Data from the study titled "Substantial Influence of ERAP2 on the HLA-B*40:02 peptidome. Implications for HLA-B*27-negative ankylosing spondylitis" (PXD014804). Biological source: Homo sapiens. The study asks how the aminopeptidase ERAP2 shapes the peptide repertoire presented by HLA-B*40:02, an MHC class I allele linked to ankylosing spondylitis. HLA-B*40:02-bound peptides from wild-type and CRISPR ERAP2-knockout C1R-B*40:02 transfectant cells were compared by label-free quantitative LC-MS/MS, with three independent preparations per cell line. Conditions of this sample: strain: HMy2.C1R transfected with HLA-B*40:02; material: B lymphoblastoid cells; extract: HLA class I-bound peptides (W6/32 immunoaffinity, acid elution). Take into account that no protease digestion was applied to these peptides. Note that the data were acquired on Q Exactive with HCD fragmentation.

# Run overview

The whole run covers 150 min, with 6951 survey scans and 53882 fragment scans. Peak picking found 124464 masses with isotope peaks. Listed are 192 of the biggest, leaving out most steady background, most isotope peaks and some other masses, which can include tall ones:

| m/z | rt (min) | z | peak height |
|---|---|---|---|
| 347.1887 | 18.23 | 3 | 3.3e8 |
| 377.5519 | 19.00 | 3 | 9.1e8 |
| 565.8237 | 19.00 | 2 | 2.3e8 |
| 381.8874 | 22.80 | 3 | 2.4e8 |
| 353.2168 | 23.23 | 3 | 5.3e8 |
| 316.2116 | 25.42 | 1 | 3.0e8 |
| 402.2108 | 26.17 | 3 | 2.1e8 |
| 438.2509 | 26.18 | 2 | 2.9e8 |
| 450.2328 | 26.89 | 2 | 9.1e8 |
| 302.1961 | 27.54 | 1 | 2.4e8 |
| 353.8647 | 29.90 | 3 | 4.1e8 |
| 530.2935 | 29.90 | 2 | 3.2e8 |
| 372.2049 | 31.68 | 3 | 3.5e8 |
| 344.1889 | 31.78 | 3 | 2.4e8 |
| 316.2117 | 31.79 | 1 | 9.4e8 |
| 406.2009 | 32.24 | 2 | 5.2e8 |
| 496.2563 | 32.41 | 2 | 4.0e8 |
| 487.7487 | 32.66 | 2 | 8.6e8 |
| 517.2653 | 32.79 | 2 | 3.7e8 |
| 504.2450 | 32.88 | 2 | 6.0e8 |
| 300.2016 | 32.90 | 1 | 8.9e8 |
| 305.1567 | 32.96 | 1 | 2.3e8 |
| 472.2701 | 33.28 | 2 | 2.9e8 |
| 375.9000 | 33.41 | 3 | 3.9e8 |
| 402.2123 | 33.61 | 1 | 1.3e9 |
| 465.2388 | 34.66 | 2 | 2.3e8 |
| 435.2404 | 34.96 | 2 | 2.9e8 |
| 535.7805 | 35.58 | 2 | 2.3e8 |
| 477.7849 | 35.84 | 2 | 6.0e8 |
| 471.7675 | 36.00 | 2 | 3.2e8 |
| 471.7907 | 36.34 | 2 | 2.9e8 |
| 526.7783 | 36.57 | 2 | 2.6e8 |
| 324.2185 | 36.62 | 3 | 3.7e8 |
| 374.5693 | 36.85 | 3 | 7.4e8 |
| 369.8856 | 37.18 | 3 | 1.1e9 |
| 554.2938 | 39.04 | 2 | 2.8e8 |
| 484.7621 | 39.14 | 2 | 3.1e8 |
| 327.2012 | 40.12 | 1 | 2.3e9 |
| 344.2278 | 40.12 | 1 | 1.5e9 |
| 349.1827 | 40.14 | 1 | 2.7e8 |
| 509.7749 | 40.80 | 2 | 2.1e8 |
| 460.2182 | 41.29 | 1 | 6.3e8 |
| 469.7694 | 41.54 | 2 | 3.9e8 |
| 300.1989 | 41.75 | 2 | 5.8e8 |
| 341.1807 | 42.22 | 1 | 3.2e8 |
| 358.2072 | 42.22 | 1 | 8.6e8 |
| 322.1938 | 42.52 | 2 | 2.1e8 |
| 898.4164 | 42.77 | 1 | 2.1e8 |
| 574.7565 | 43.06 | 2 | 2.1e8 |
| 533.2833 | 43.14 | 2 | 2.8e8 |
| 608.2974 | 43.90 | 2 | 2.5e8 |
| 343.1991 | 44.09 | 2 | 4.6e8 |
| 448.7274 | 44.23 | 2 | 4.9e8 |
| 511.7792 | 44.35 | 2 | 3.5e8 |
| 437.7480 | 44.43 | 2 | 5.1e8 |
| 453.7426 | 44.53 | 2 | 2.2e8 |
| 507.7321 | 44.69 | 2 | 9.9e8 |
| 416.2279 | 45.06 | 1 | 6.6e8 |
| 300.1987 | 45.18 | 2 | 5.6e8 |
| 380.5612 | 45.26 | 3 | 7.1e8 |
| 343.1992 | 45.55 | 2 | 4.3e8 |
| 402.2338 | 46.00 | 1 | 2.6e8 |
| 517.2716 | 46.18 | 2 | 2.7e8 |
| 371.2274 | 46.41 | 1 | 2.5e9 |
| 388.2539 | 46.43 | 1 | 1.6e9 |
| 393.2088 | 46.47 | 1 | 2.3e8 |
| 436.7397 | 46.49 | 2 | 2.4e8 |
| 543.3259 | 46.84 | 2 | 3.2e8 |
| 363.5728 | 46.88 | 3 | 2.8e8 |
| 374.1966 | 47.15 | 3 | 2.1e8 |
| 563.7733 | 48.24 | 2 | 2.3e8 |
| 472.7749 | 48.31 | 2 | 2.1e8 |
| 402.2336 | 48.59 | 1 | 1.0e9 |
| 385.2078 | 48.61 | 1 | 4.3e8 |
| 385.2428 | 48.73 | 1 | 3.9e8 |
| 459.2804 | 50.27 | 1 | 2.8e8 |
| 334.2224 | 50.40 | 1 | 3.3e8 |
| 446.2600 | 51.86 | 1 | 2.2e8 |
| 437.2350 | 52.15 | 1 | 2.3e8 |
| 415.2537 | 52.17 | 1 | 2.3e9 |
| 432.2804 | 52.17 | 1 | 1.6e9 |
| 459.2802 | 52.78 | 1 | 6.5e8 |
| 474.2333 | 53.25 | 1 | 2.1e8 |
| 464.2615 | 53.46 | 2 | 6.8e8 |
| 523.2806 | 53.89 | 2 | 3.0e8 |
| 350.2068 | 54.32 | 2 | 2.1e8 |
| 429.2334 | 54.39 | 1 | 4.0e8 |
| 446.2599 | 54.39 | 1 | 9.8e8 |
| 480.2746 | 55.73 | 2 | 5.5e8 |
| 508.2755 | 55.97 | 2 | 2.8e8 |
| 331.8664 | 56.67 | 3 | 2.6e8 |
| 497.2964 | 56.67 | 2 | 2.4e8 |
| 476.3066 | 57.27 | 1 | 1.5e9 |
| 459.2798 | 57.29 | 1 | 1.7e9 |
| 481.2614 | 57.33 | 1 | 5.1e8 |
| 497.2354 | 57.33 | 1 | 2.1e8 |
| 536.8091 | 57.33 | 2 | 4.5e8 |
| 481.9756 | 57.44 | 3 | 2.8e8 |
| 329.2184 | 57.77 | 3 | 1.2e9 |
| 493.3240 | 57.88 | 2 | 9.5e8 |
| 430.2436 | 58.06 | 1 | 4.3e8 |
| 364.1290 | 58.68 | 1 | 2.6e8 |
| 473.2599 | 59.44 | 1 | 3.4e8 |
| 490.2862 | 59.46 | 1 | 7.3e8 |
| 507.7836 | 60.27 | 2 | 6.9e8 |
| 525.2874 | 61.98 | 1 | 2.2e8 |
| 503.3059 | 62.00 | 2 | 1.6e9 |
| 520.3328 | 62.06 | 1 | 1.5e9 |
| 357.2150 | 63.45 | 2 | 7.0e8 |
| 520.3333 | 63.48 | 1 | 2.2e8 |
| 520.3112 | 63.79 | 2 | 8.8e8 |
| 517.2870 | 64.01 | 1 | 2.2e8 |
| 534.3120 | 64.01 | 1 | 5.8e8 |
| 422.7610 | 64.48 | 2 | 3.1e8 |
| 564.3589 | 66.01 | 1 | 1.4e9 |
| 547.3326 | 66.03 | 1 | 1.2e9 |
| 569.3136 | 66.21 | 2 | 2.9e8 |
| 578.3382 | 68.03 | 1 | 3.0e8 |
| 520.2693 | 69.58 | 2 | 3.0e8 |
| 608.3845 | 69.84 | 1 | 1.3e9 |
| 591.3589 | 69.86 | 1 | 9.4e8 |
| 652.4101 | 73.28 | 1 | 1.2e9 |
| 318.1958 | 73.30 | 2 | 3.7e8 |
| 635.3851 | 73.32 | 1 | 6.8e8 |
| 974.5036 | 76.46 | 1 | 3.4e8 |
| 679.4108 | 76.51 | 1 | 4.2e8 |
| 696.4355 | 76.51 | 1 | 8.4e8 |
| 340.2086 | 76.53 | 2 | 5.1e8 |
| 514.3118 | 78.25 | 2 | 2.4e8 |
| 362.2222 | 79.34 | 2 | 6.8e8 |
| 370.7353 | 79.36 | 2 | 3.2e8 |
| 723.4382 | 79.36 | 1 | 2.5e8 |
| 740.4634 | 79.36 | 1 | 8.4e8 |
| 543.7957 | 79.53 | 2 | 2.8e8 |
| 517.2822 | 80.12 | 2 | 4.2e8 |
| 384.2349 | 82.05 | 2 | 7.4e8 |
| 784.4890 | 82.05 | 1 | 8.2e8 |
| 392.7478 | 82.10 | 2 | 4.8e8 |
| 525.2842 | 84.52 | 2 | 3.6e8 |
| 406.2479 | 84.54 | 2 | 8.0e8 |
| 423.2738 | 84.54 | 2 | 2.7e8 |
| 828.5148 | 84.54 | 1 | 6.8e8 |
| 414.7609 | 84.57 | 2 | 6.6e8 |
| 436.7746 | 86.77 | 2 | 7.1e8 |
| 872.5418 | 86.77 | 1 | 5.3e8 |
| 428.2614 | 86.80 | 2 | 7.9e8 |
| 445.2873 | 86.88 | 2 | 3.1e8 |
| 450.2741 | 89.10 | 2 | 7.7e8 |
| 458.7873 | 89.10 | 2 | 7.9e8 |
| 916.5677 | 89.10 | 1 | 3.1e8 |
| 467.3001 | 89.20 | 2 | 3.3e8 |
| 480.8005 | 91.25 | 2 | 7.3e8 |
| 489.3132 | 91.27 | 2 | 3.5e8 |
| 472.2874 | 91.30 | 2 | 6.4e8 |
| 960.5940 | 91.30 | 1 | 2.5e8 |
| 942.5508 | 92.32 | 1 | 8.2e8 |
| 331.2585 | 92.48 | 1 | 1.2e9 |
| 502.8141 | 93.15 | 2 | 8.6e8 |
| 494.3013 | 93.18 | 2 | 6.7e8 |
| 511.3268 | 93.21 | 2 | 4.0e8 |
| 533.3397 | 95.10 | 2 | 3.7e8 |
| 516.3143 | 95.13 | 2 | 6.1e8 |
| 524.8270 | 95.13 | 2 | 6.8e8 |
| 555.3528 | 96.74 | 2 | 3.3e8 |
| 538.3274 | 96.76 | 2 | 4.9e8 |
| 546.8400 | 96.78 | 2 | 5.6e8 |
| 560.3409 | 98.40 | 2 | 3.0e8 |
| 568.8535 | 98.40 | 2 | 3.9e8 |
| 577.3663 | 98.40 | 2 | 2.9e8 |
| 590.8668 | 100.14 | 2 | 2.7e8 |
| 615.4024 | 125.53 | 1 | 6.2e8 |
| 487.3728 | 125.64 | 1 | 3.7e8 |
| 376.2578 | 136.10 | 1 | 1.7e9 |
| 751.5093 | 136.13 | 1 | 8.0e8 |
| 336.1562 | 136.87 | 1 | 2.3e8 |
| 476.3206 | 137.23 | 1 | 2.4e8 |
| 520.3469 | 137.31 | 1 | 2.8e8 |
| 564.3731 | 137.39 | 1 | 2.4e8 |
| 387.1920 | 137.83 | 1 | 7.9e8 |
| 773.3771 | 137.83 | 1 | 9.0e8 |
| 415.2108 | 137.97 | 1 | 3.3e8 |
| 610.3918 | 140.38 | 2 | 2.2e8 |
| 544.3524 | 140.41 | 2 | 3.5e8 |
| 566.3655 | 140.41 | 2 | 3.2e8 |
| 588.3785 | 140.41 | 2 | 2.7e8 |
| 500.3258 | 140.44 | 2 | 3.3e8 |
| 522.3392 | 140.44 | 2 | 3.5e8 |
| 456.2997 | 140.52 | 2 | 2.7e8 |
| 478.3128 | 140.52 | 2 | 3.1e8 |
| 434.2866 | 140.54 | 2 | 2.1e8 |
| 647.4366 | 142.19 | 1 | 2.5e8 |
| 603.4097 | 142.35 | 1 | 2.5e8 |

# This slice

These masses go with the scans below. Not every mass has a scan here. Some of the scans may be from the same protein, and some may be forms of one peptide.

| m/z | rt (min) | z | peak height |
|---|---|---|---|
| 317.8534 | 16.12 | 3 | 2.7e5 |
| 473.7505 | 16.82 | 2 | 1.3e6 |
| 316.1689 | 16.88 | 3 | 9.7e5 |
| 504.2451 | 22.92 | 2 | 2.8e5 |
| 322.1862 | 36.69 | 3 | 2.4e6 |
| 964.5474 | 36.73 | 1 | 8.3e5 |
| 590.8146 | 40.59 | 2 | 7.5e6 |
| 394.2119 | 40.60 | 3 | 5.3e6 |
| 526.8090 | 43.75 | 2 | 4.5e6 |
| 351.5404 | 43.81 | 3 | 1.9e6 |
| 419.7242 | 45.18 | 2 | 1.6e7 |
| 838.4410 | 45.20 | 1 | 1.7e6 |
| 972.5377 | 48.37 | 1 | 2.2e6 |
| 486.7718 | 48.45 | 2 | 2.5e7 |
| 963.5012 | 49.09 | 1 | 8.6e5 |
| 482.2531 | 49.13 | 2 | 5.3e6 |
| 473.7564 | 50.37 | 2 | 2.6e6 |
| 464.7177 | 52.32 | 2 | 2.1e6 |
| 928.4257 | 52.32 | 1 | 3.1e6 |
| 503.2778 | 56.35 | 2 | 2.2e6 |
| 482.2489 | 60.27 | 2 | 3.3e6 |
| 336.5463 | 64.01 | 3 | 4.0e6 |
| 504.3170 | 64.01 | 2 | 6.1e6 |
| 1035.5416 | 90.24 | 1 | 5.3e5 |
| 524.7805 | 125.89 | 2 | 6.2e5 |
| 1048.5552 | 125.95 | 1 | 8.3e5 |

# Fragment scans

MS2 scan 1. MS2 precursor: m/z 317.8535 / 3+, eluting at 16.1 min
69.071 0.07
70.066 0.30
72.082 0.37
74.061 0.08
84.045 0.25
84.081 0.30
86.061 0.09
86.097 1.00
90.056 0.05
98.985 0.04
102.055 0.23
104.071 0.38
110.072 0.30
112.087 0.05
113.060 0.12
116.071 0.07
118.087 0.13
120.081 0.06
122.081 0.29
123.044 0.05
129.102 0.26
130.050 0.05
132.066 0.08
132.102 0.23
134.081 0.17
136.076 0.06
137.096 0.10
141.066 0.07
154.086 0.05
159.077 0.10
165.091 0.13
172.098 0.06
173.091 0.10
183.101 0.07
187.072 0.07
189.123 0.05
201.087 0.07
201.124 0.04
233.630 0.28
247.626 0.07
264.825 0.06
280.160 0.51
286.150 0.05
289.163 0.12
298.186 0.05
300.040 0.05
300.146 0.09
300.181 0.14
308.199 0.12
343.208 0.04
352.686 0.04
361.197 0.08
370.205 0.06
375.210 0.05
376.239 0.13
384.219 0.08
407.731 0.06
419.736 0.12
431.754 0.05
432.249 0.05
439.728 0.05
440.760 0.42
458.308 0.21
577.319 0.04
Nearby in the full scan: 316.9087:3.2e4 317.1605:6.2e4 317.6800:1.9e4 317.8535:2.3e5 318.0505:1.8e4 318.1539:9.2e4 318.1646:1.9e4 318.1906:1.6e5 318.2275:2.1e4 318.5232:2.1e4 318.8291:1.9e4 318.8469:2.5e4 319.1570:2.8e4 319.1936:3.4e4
Rank 1: AERHARVL
ID confidence: 99%
From: Rho guanine nucleotide exchange factor 17 (ARHGEF17, Q96PE2)
Assigned peaks:
72.082	imm V
84.045	imm E-H2O
86.097	imm L/I
102.055	imm E
110.072	imm H
112.087	imm R-NH3
132.102	y1
173.091	a2
201.087	b2
247.626	b4++
298.186	y5++
352.686	b6-NH3++
361.197	b6++
376.239	y6++
431.754	y7-H2O++
432.249	y7-NH3++
440.760	y7++
458.308	y4

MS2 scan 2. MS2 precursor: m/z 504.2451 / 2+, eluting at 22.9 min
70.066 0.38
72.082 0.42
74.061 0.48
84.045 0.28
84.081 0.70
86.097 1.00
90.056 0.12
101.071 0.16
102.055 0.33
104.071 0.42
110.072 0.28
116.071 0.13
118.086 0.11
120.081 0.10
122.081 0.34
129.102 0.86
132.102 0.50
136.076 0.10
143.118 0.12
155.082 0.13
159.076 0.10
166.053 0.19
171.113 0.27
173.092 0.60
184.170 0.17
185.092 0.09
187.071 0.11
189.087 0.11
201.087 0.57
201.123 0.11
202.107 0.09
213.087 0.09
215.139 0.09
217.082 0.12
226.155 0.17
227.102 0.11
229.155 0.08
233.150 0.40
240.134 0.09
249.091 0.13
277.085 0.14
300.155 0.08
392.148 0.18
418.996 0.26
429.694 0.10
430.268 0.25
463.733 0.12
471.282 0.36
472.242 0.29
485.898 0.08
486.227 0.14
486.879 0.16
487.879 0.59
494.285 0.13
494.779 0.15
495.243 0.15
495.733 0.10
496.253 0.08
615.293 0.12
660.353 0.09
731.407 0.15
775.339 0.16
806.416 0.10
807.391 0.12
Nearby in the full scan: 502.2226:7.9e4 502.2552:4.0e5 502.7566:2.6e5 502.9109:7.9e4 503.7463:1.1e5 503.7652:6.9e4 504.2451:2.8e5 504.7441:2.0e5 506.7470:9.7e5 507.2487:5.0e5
Rank 1: M(+15.99)ENKAGQTL
ID confidence: 90%
From: UBAP1-MVB12-associated (UMA)-domain containing protein 1 (UMAD1, C9J7I0)
Assigned peaks:
74.061	imm T
84.045	imm E-H2O
84.081	imm K-NH3
86.097	imm L/I
101.071	imm Q
102.055	imm E
132.102	y1
213.087	b2-CH4SO
215.139	y2-H2O
233.150	y2
249.091	a2
277.085	b2
429.694	b8-H2O++
472.242	y5-NH3
495.243	parent-H2O++
495.733	parent-NH3++
731.407	y7
775.339	b7

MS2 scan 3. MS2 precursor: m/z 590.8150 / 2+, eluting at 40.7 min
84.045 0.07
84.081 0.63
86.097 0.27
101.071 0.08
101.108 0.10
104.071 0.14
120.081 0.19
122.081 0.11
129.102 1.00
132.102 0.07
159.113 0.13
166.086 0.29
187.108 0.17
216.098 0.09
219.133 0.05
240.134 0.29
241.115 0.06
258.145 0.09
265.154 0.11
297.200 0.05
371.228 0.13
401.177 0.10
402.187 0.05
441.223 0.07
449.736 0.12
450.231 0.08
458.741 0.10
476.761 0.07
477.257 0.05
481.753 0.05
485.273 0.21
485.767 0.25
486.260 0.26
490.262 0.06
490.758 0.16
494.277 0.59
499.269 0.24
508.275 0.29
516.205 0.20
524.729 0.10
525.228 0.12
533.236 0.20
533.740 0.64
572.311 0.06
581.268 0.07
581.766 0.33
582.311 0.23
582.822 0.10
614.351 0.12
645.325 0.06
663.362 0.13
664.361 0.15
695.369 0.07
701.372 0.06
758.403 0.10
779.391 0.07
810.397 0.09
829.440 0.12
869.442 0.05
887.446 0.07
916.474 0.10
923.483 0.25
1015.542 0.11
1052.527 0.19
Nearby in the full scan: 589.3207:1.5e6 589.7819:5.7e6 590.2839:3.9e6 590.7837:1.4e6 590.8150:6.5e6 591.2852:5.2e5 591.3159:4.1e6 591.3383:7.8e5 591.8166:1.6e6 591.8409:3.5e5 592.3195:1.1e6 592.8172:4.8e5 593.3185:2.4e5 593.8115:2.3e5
Rank 1: KELDKSQSVF
ID confidence: 99%
From: Transmembrane protein 214 (TMEM214, Q6NUQ4)
Assigned peaks:
84.045	imm E-H2O
84.081	imm K-NH3
86.097	imm L/I
101.071	imm Q
101.108	a1
120.081	imm F
166.086	y1
240.134	b2-H2O
241.115	b2-NH3
258.145	b2
265.154	y2
371.228	b3
449.736	b8-H2O++
450.231	b8-NH3++
458.741	b8++
486.260	b4
499.269	b9-H2O++
508.275	b9++
614.351	b5
695.369	y6
810.397	y7
829.440	b7
916.474	b8
923.483	y8
1015.542	b9
1052.527	y9

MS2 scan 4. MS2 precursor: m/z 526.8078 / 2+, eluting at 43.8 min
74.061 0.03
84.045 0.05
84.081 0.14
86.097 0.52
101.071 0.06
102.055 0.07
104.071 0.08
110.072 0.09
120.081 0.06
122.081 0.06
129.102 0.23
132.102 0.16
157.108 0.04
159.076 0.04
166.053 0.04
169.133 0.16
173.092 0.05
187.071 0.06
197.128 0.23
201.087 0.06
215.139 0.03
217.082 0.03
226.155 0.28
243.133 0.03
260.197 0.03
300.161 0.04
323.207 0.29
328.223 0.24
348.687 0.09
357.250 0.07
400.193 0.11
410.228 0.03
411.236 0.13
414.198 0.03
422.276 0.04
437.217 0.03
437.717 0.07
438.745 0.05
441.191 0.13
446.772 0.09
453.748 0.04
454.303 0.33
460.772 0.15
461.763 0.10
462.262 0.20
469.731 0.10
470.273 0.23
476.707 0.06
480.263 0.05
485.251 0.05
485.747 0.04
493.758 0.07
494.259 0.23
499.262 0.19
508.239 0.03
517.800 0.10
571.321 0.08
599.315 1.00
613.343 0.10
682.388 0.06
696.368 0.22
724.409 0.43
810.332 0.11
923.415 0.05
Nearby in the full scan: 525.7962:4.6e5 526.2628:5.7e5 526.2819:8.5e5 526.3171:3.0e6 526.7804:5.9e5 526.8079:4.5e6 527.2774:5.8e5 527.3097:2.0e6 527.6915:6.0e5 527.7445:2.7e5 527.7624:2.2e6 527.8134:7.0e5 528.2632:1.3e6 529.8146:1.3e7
Rank 1: REIAEPPKI
ID confidence: 99%
From: Myosin-binding protein C, fast-type (MYBPC2, Q14324)
Assigned peaks:
84.045	imm E-H2O
84.081	imm K-NH3
86.097	imm L/I
102.055	imm E
132.102	y1
260.197	y2
300.161	b5++
323.207	int(PPK)
348.687	b6++
357.250	y3
454.303	y4
470.273	b4
517.800	parent-H2O++
571.321	a5
599.315	b5
696.368	b6

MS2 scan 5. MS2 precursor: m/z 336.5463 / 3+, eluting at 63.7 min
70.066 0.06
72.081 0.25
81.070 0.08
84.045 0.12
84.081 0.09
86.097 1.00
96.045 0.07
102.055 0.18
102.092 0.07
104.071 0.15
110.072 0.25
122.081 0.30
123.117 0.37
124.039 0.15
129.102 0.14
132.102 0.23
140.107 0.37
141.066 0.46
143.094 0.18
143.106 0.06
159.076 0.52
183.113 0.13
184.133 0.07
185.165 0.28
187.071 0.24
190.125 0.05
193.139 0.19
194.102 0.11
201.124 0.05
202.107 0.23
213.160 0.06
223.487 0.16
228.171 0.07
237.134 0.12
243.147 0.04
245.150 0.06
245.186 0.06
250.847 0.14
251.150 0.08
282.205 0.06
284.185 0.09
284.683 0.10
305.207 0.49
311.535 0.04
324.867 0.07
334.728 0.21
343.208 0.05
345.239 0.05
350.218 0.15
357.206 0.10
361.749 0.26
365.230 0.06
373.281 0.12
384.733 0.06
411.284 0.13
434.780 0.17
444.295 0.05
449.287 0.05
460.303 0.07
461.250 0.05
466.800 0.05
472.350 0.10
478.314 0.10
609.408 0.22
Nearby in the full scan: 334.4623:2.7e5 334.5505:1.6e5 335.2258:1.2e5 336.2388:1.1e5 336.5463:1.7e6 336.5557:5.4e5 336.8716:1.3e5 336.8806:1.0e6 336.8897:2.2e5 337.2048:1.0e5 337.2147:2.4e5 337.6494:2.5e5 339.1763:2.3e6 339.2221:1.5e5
Rank 1: GEVIHVKIL
ID confidence: 99%
From: Inorganic pyrophosphatase 2, mitochondrial (PPA2, Q9H2U2)
Assigned peaks:
72.081	imm V
84.045	imm E-H2O
84.081	imm K-NH3
86.097	imm L/I
102.055	imm E
110.072	imm H
132.102	y1
159.076	a2
187.071	b2
245.186	y2
305.207	y5++
350.218	int(VIH)
361.749	y6++
365.230	int(HVK)
373.281	y3
411.284	y7++
449.287	int(VIHV)
466.800	y8-H2O++
472.350	y4
478.314	int(IHVK)
609.408	y5

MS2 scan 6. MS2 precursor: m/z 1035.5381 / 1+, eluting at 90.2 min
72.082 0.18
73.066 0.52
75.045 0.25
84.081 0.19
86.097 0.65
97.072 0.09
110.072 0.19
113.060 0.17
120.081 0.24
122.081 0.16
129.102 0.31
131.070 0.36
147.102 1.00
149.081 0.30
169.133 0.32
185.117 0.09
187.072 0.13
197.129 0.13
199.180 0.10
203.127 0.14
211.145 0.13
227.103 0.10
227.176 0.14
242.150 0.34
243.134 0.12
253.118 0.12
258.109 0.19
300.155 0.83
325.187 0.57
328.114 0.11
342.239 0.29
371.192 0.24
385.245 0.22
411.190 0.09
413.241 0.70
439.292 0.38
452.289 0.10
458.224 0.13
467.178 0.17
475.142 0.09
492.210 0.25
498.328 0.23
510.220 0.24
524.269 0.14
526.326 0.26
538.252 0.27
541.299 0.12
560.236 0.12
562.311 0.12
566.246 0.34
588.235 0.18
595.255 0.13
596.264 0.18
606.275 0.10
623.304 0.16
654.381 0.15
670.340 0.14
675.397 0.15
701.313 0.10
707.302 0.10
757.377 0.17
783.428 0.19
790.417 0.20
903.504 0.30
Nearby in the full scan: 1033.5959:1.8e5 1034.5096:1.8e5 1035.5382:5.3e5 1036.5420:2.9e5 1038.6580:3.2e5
Rank 1: GELILQESF
ID confidence: 99%
From: Triple functional domain protein (TRIO, O75962)
Assigned peaks:
86.097	imm L/I
120.081	imm F
187.072	b2
253.118	y2
300.155	b3
371.192	int(LQE)
385.245	a4
413.241	b4
458.224	int(LQES)
492.210	y4-H2O
498.328	a5
510.220	y4
526.326	b5
606.275	y5-NH3
623.304	y5
654.381	b6
783.428	b7

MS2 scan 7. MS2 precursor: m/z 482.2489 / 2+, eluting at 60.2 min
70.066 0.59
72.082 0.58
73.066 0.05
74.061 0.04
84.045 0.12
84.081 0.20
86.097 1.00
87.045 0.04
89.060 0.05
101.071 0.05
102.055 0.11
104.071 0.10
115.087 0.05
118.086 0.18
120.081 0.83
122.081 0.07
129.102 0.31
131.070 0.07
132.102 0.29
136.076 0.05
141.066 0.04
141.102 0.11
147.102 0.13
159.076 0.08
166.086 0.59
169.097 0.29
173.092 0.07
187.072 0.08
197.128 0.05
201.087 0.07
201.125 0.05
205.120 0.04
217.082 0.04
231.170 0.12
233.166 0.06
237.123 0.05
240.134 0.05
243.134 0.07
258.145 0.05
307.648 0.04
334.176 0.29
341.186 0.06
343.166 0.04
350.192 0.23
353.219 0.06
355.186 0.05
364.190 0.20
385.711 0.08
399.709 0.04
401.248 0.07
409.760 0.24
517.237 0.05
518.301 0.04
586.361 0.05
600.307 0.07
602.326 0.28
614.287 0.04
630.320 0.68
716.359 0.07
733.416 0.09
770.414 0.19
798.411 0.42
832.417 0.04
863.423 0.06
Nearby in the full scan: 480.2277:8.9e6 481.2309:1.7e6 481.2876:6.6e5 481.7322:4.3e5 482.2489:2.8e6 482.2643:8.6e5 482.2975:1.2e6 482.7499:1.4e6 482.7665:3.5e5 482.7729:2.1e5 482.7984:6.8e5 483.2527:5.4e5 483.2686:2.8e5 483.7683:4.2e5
Rank 1: GERSSLPAF
ID confidence: 90%
From: Hematopoietic cell signal transducer (HCST, Q9UBK5)
Assigned peaks:
70.066	imm P
84.045	imm E-H2O
86.097	imm L/I
102.055	imm E
120.081	imm F
141.102	int(PA-CO)
159.076	a2
166.086	y1
169.097	int(PA)
187.072	b2
201.125	int(SL)
237.123	y2
334.176	y3
355.186	b7-H2O++
364.190	b7++
399.709	b8++
517.237	b5
602.326	a6
630.320	b6
770.414	a8
798.411	b8

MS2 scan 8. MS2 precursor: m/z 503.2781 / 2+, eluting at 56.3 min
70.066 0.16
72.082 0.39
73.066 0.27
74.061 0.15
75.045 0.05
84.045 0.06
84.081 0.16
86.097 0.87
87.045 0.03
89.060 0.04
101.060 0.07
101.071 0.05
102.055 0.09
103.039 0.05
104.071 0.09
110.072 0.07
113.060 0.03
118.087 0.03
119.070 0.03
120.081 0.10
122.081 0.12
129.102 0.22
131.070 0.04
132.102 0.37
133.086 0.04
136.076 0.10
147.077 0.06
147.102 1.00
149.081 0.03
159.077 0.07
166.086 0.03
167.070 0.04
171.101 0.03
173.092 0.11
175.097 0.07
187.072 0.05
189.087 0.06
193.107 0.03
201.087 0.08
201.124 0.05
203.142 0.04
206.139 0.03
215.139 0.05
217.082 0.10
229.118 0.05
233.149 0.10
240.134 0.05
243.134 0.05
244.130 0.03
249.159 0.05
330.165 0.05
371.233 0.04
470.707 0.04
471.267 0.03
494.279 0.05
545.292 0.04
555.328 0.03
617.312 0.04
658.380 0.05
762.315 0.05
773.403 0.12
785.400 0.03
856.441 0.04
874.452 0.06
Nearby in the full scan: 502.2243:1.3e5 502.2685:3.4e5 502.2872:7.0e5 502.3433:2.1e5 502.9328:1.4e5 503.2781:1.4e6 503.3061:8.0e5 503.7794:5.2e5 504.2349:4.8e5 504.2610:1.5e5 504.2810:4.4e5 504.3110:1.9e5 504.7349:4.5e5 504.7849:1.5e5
Rank 1: KELSSIDTL
ID confidence: 99%
From: Galectin-8 (LGALS8, O00214)
Assigned peaks:
74.061	imm T
84.045	imm E-H2O
84.081	imm K-NH3
86.097	imm L/I
102.055	imm E
132.102	y1
215.139	y2-H2O
233.149	y2
240.134	b2-H2O
330.165	y3-H2O
371.233	b3
494.279	parent-H2O++
545.292	b5
617.312	y6-H2O
658.380	b6
773.403	b7
856.441	b8-H2O
874.452	b8

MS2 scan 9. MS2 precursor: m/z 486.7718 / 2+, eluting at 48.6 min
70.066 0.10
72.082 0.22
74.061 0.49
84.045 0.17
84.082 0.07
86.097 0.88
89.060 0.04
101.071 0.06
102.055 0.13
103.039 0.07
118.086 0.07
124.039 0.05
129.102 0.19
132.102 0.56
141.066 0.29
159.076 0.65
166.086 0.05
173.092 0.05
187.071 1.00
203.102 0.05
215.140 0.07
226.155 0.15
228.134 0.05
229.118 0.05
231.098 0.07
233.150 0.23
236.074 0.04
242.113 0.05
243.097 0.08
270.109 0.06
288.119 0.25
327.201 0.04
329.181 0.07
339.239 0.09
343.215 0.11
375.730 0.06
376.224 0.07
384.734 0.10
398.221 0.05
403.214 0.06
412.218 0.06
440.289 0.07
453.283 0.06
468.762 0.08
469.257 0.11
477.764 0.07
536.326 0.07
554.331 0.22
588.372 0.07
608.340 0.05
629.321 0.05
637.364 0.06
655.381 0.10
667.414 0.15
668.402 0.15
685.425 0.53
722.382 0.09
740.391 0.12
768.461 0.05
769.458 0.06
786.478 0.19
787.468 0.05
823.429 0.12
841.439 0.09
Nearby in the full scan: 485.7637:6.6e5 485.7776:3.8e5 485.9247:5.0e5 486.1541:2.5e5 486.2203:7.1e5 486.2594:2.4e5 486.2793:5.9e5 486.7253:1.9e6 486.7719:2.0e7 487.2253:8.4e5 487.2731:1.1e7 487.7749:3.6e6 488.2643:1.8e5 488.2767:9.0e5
Rank 1: GETPKINTL
ID confidence: 99%
From: Interferon-inducible protein AIM2 (AIM2, O14862)
Assigned peaks:
70.066	imm P
74.061	imm T
84.045	imm E-H2O
84.082	imm K-NH3
86.097	imm L/I
102.055	imm E
132.102	y1
159.076	a2
187.071	b2
203.102	int(ET-CO)
215.140	y2-H2O
226.155	int(PK)
228.134	int(IN)
231.098	int(ET)
233.150	y2
270.109	b3-H2O
288.119	b3
327.201	int(TPK)
329.181	y3-H2O
339.239	int(PKI)
343.215	y6++
384.734	y7-H2O++
412.218	b8-H2O++
440.289	int(TPKI)
453.283	int(PKIN)
477.764	parent-H2O++
554.331	int(PKINT)
588.372	y5
608.340	b6-H2O
667.414	y6-H2O
668.402	y6-NH3
685.425	y6
722.382	b7-H2O
740.391	b7
768.461	y7-H2O
786.478	y7
823.429	b8-H2O
841.439	b8

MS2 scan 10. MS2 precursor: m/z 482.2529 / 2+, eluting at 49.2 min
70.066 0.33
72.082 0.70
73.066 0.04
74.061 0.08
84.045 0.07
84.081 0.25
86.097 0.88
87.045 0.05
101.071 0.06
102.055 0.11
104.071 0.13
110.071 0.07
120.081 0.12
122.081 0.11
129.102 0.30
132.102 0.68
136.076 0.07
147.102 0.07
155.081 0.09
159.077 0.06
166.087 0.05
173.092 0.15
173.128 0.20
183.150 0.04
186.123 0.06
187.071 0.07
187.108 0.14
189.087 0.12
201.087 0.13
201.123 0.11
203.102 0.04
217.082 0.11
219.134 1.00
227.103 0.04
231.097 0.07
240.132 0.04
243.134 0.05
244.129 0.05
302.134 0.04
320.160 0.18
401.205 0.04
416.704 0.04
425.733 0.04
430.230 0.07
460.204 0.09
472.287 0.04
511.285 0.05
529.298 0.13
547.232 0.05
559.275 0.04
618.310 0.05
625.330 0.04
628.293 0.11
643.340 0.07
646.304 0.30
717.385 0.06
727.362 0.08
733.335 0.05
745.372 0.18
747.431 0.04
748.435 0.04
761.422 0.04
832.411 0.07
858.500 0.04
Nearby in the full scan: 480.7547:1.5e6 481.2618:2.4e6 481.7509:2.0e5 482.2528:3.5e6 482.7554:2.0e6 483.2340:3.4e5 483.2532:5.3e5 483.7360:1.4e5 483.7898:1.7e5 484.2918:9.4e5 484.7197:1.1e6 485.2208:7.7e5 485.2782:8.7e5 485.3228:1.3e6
Rank 1: SEKDSVVSL
ID confidence: 95%
From: Serum response factor-binding protein 1 (SRFBP1, Q8NEF9)
Assigned peaks:
72.082	imm V
84.045	imm E-H2O
84.081	imm K-NH3
86.097	imm L/I
102.055	imm E
132.102	y1
187.108	int(SV)
189.087	a2
201.123	y2-H2O
217.082	b2
219.134	y2
244.129	int(KD)
302.134	int(DSV)
401.205	int(DSVV)
416.704	b8++
430.230	int(KDSV)
460.204	b4
547.232	b5
618.310	a6
628.293	b6-H2O
646.304	b6
727.362	b7-H2O
745.372	b7
747.431	y7
832.411	b8

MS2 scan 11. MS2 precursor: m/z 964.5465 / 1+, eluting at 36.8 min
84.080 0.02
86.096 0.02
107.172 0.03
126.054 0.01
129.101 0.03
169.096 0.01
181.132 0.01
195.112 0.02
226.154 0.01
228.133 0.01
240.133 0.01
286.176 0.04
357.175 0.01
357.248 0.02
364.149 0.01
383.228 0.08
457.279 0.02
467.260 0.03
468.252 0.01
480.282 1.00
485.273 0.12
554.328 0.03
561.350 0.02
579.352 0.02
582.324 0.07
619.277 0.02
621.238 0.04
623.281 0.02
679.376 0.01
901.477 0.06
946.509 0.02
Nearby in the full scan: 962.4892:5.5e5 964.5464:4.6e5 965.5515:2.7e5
Rank 1: KEQVPPPAV
ID confidence: 99%
From: Transmembrane protein 214 (TMEM214, Q6NUQ4)
Assigned peaks:
84.080	imm K-NH3
169.096	int(PA)
195.112	int(PP)
228.133	int(QV)
286.176	y3
357.175	int(EQV)
383.228	y4
457.279	a4
467.260	b4-H2O
480.282	y5
485.273	b4
554.328	a5
579.352	y6
582.324	b5
679.376	b6

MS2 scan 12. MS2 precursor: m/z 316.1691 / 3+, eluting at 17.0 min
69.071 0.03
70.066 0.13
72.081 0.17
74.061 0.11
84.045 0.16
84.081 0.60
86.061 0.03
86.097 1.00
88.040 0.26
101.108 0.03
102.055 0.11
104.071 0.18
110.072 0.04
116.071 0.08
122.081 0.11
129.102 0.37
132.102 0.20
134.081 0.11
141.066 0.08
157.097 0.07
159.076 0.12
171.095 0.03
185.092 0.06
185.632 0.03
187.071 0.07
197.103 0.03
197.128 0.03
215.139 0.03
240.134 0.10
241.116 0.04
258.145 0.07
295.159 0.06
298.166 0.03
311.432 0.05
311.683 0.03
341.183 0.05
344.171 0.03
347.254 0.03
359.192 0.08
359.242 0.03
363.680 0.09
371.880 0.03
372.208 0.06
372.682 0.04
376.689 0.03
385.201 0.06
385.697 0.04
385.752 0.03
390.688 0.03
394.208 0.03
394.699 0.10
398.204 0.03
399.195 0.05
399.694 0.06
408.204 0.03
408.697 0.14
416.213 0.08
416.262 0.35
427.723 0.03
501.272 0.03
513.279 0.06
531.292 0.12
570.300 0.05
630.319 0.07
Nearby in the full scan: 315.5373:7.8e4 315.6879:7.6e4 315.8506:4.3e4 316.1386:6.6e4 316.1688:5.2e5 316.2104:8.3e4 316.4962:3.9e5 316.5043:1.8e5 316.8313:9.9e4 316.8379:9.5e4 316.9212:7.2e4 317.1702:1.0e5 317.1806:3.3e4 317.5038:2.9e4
Rank 1: KETGDGRAL
ID confidence: 99%
From: Mediator of RNA polymerase II transcription subunit 14 (MED14, O60244)
Assigned peaks:
74.061	imm T
84.045	imm E-H2O
84.081	imm K-NH3
86.097	imm L/I
88.040	imm D
101.108	a1
102.055	imm E
132.102	y1
171.095	b3-H2O++
240.134	b2-H2O
241.116	b2-NH3
258.145	b2
341.183	b3-H2O
359.192	b3
359.242	y3
363.680	b7-H2O++
372.682	b7++
398.204	b4-H2O
399.694	b8-NH3++
408.204	b8++
416.213	b4
416.262	y4
513.279	y5-H2O
531.292	y5
570.300	y6-H2O

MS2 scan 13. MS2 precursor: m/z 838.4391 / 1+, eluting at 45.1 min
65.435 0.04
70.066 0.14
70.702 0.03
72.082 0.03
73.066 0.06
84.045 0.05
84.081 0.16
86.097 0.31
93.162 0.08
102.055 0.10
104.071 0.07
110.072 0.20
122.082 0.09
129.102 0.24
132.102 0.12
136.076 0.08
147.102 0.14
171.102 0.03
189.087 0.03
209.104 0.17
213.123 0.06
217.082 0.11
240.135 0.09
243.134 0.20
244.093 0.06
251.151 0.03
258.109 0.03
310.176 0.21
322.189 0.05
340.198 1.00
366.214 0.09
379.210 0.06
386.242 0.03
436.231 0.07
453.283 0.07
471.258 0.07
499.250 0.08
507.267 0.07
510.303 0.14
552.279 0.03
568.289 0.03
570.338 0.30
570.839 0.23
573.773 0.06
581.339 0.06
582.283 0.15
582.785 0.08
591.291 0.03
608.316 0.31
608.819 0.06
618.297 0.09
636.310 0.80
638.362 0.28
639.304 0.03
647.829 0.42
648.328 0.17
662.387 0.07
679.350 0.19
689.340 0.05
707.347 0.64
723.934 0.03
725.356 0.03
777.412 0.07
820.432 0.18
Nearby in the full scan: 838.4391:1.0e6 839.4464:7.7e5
Rank 1: AEGAGLHAL
ID confidence: 99%
From: DENN domain-containing protein 4B (DENND4B, O75064)
Assigned peaks:
84.045	imm E-H2O
86.097	imm L/I
102.055	imm E
110.072	imm H
132.102	y1
209.104	int(HA)
251.151	int(LH)
258.109	b3
322.189	y3-H2O
340.198	y3
379.210	int(AGLH)
453.283	y4
471.258	a6
499.250	b6
510.303	y5
581.339	y6
608.316	a7
618.297	b7-H2O
636.310	b7
638.362	y7
679.350	a8
689.340	b8-H2O
707.347	b8
820.432	parent-H2O

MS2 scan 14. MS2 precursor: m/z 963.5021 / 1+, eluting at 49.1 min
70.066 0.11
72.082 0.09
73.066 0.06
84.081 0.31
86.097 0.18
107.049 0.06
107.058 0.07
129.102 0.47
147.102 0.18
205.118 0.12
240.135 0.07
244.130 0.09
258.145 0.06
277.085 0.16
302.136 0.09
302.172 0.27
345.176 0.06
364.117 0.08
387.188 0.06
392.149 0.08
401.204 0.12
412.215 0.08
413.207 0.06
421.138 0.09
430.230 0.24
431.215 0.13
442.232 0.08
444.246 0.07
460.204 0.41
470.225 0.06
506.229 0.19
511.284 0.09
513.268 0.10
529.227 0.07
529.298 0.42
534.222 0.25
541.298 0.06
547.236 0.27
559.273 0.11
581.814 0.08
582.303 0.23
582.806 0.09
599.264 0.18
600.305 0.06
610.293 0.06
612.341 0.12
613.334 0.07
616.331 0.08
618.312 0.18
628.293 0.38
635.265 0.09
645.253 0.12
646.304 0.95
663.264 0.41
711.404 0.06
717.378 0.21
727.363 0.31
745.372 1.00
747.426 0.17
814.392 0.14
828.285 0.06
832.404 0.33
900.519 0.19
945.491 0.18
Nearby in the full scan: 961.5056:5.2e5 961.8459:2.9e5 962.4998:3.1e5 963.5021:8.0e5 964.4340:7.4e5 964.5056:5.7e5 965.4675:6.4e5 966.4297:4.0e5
Same neutral mass as scan 10, at another charge and at about the same time. The peaks in common include that scan's b4, b5, b6, b7, b8 and y7.
Rank 1: SEKDSVVSL
ID confidence: 99%
From: Serum response factor-binding protein 1 (SRFBP1, Q8NEF9)
Assigned peaks:
72.082	imm V
84.081	imm K-NH3
86.097	imm L/I
240.135	int(EK-H2O)
244.130	int(KD)
258.145	int(EK)
302.136	int(DSV)
345.176	b3
401.204	int(DSVV)
430.230	int(KDSV)
460.204	b4
529.227	b5-H2O
547.236	b5
618.312	a6
628.293	b6-H2O
646.304	b6
717.378	a7
727.363	b7-H2O
745.372	b7
747.426	y7
814.392	b8-H2O
832.404	b8
945.491	parent-H2O
Likely interfering peptide: M(+15.99)ESGIEPSV [z=1] - y2 205.118, b2 277.085, y3 302.172, b3 364.117, b4 421.138, y4 431.215, b5 534.222, b6 663.264

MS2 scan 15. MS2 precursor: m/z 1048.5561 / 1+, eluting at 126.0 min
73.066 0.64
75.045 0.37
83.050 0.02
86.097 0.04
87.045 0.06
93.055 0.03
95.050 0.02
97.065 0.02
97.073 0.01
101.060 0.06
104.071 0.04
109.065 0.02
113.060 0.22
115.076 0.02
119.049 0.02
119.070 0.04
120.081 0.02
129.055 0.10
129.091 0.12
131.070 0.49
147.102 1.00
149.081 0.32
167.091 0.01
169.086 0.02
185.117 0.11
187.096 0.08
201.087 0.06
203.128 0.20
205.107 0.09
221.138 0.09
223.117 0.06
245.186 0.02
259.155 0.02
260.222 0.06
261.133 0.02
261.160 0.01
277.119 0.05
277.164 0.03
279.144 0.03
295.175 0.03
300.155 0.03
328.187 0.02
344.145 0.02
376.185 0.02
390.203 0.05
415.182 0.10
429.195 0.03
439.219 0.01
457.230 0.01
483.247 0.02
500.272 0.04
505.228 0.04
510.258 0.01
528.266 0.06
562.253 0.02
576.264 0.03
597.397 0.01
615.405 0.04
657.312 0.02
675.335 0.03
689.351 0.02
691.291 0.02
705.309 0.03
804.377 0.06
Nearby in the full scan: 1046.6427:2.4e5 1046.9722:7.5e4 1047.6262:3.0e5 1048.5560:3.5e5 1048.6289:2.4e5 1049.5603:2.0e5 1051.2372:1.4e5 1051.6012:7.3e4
Rank 1: AEVDIFELL
ID confidence: 90%
From: TBC1 domain family member 9B (TBC1D9B, Q66K14)
Assigned peaks:
86.097	imm L/I
120.081	imm F
201.087	b2
245.186	y2
300.155	b3
415.182	b4
500.272	a5
510.258	b5-H2O
528.266	b5
675.335	b6
804.377	b7

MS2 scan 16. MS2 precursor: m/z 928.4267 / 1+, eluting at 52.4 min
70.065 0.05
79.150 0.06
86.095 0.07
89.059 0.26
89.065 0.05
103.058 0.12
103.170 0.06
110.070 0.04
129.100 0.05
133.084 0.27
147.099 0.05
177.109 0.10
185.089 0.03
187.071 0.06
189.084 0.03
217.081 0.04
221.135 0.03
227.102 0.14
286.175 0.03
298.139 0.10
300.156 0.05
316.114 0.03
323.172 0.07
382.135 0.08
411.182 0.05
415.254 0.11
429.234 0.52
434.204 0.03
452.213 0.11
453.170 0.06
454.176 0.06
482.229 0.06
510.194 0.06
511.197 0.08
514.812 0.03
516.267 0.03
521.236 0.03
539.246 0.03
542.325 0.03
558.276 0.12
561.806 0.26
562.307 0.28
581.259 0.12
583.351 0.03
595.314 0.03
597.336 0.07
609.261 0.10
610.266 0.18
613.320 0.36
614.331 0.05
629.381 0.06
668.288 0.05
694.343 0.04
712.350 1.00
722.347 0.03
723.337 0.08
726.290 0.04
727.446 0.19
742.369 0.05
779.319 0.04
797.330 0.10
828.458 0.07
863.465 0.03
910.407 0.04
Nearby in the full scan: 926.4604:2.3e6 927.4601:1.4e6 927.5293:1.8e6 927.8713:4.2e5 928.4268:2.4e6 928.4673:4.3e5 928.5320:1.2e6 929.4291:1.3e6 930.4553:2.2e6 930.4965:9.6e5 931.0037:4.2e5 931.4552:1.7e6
Rank 1: GEEPSPEAL
ID confidence: 99%
From: Serine/threonine-protein kinase SIK3 (SIK3, Q9Y2K2)
Assigned peaks:
70.065	imm P
86.095	imm L/I
187.071	b2
298.139	int(PEA)
316.114	b3
429.234	y4
516.267	y5
595.314	y6-H2O
613.320	y6
726.290	b7
742.369	y7
779.319	b8-H2O
797.330	b8
910.407	parent-H2O

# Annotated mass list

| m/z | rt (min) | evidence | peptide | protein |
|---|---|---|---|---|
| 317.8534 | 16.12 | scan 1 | AERHARVL | ARHGEF17 |
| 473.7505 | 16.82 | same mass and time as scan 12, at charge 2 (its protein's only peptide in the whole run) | KETGDGRAL | MED14 (rests on one peptide) |
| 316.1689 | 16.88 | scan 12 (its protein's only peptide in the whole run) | KETGDGRAL | MED14 (rests on one peptide) |
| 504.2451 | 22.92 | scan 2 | M(+15.99)ENKAGQTL | UMAD1 |
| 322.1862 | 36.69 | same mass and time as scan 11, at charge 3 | KEQVPPPAV | TMEM214 |
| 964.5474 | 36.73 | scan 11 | KEQVPPPAV | TMEM214 |
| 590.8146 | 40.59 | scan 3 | KELDKSQSVF | TMEM214 |
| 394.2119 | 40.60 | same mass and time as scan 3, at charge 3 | KELDKSQSVF | TMEM214 |
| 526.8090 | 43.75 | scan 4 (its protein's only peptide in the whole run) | REIAEPPKI | MYBPC2 (rests on one peptide) |
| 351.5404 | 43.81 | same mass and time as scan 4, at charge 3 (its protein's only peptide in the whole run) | REIAEPPKI | MYBPC2 (rests on one peptide) |
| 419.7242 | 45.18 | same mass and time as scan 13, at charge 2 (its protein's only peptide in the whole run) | AEGAGLHAL | DENND4B (rests on one peptide) |
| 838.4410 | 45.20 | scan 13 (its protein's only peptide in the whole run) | AEGAGLHAL | DENND4B (rests on one peptide) |
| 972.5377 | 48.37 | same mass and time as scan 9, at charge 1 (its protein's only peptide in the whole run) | GETPKINTL | AIM2 (rests on one peptide) |
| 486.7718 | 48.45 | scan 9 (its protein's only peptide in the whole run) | GETPKINTL | AIM2 (rests on one peptide) |
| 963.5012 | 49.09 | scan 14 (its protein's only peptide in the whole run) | SEKDSVVSL | SRFBP1 (rests on one peptide) |
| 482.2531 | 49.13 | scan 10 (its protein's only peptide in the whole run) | SEKDSVVSL | SRFBP1 (rests on one peptide) |
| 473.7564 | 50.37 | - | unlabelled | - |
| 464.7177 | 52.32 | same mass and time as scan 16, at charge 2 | GEEPSPEAL | SIK3 |
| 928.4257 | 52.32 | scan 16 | GEEPSPEAL | SIK3 |
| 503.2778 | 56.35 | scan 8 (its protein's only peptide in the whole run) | KELSSIDTL | LGALS8 (rests on one peptide) |
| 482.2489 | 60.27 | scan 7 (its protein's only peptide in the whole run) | GERSSLPAF | HCST (rests on one peptide) |
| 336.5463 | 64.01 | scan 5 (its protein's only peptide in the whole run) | GEVIHVKIL | PPA2 (rests on one peptide) |
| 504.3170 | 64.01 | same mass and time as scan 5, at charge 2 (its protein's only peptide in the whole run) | GEVIHVKIL | PPA2 (rests on one peptide) |
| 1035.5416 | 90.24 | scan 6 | GELILQESF | TRIO |
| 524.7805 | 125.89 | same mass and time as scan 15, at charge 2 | AEVDIFELL | TBC1D9B |
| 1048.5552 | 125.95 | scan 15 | AEVDIFELL | TBC1D9B |

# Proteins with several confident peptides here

- Scans 3 and 11: 2 peptides of Transmembrane protein 214 (TMEM214, Q6NUQ4). These scans cover residues 73-81 and 125-134 of its 689 residues.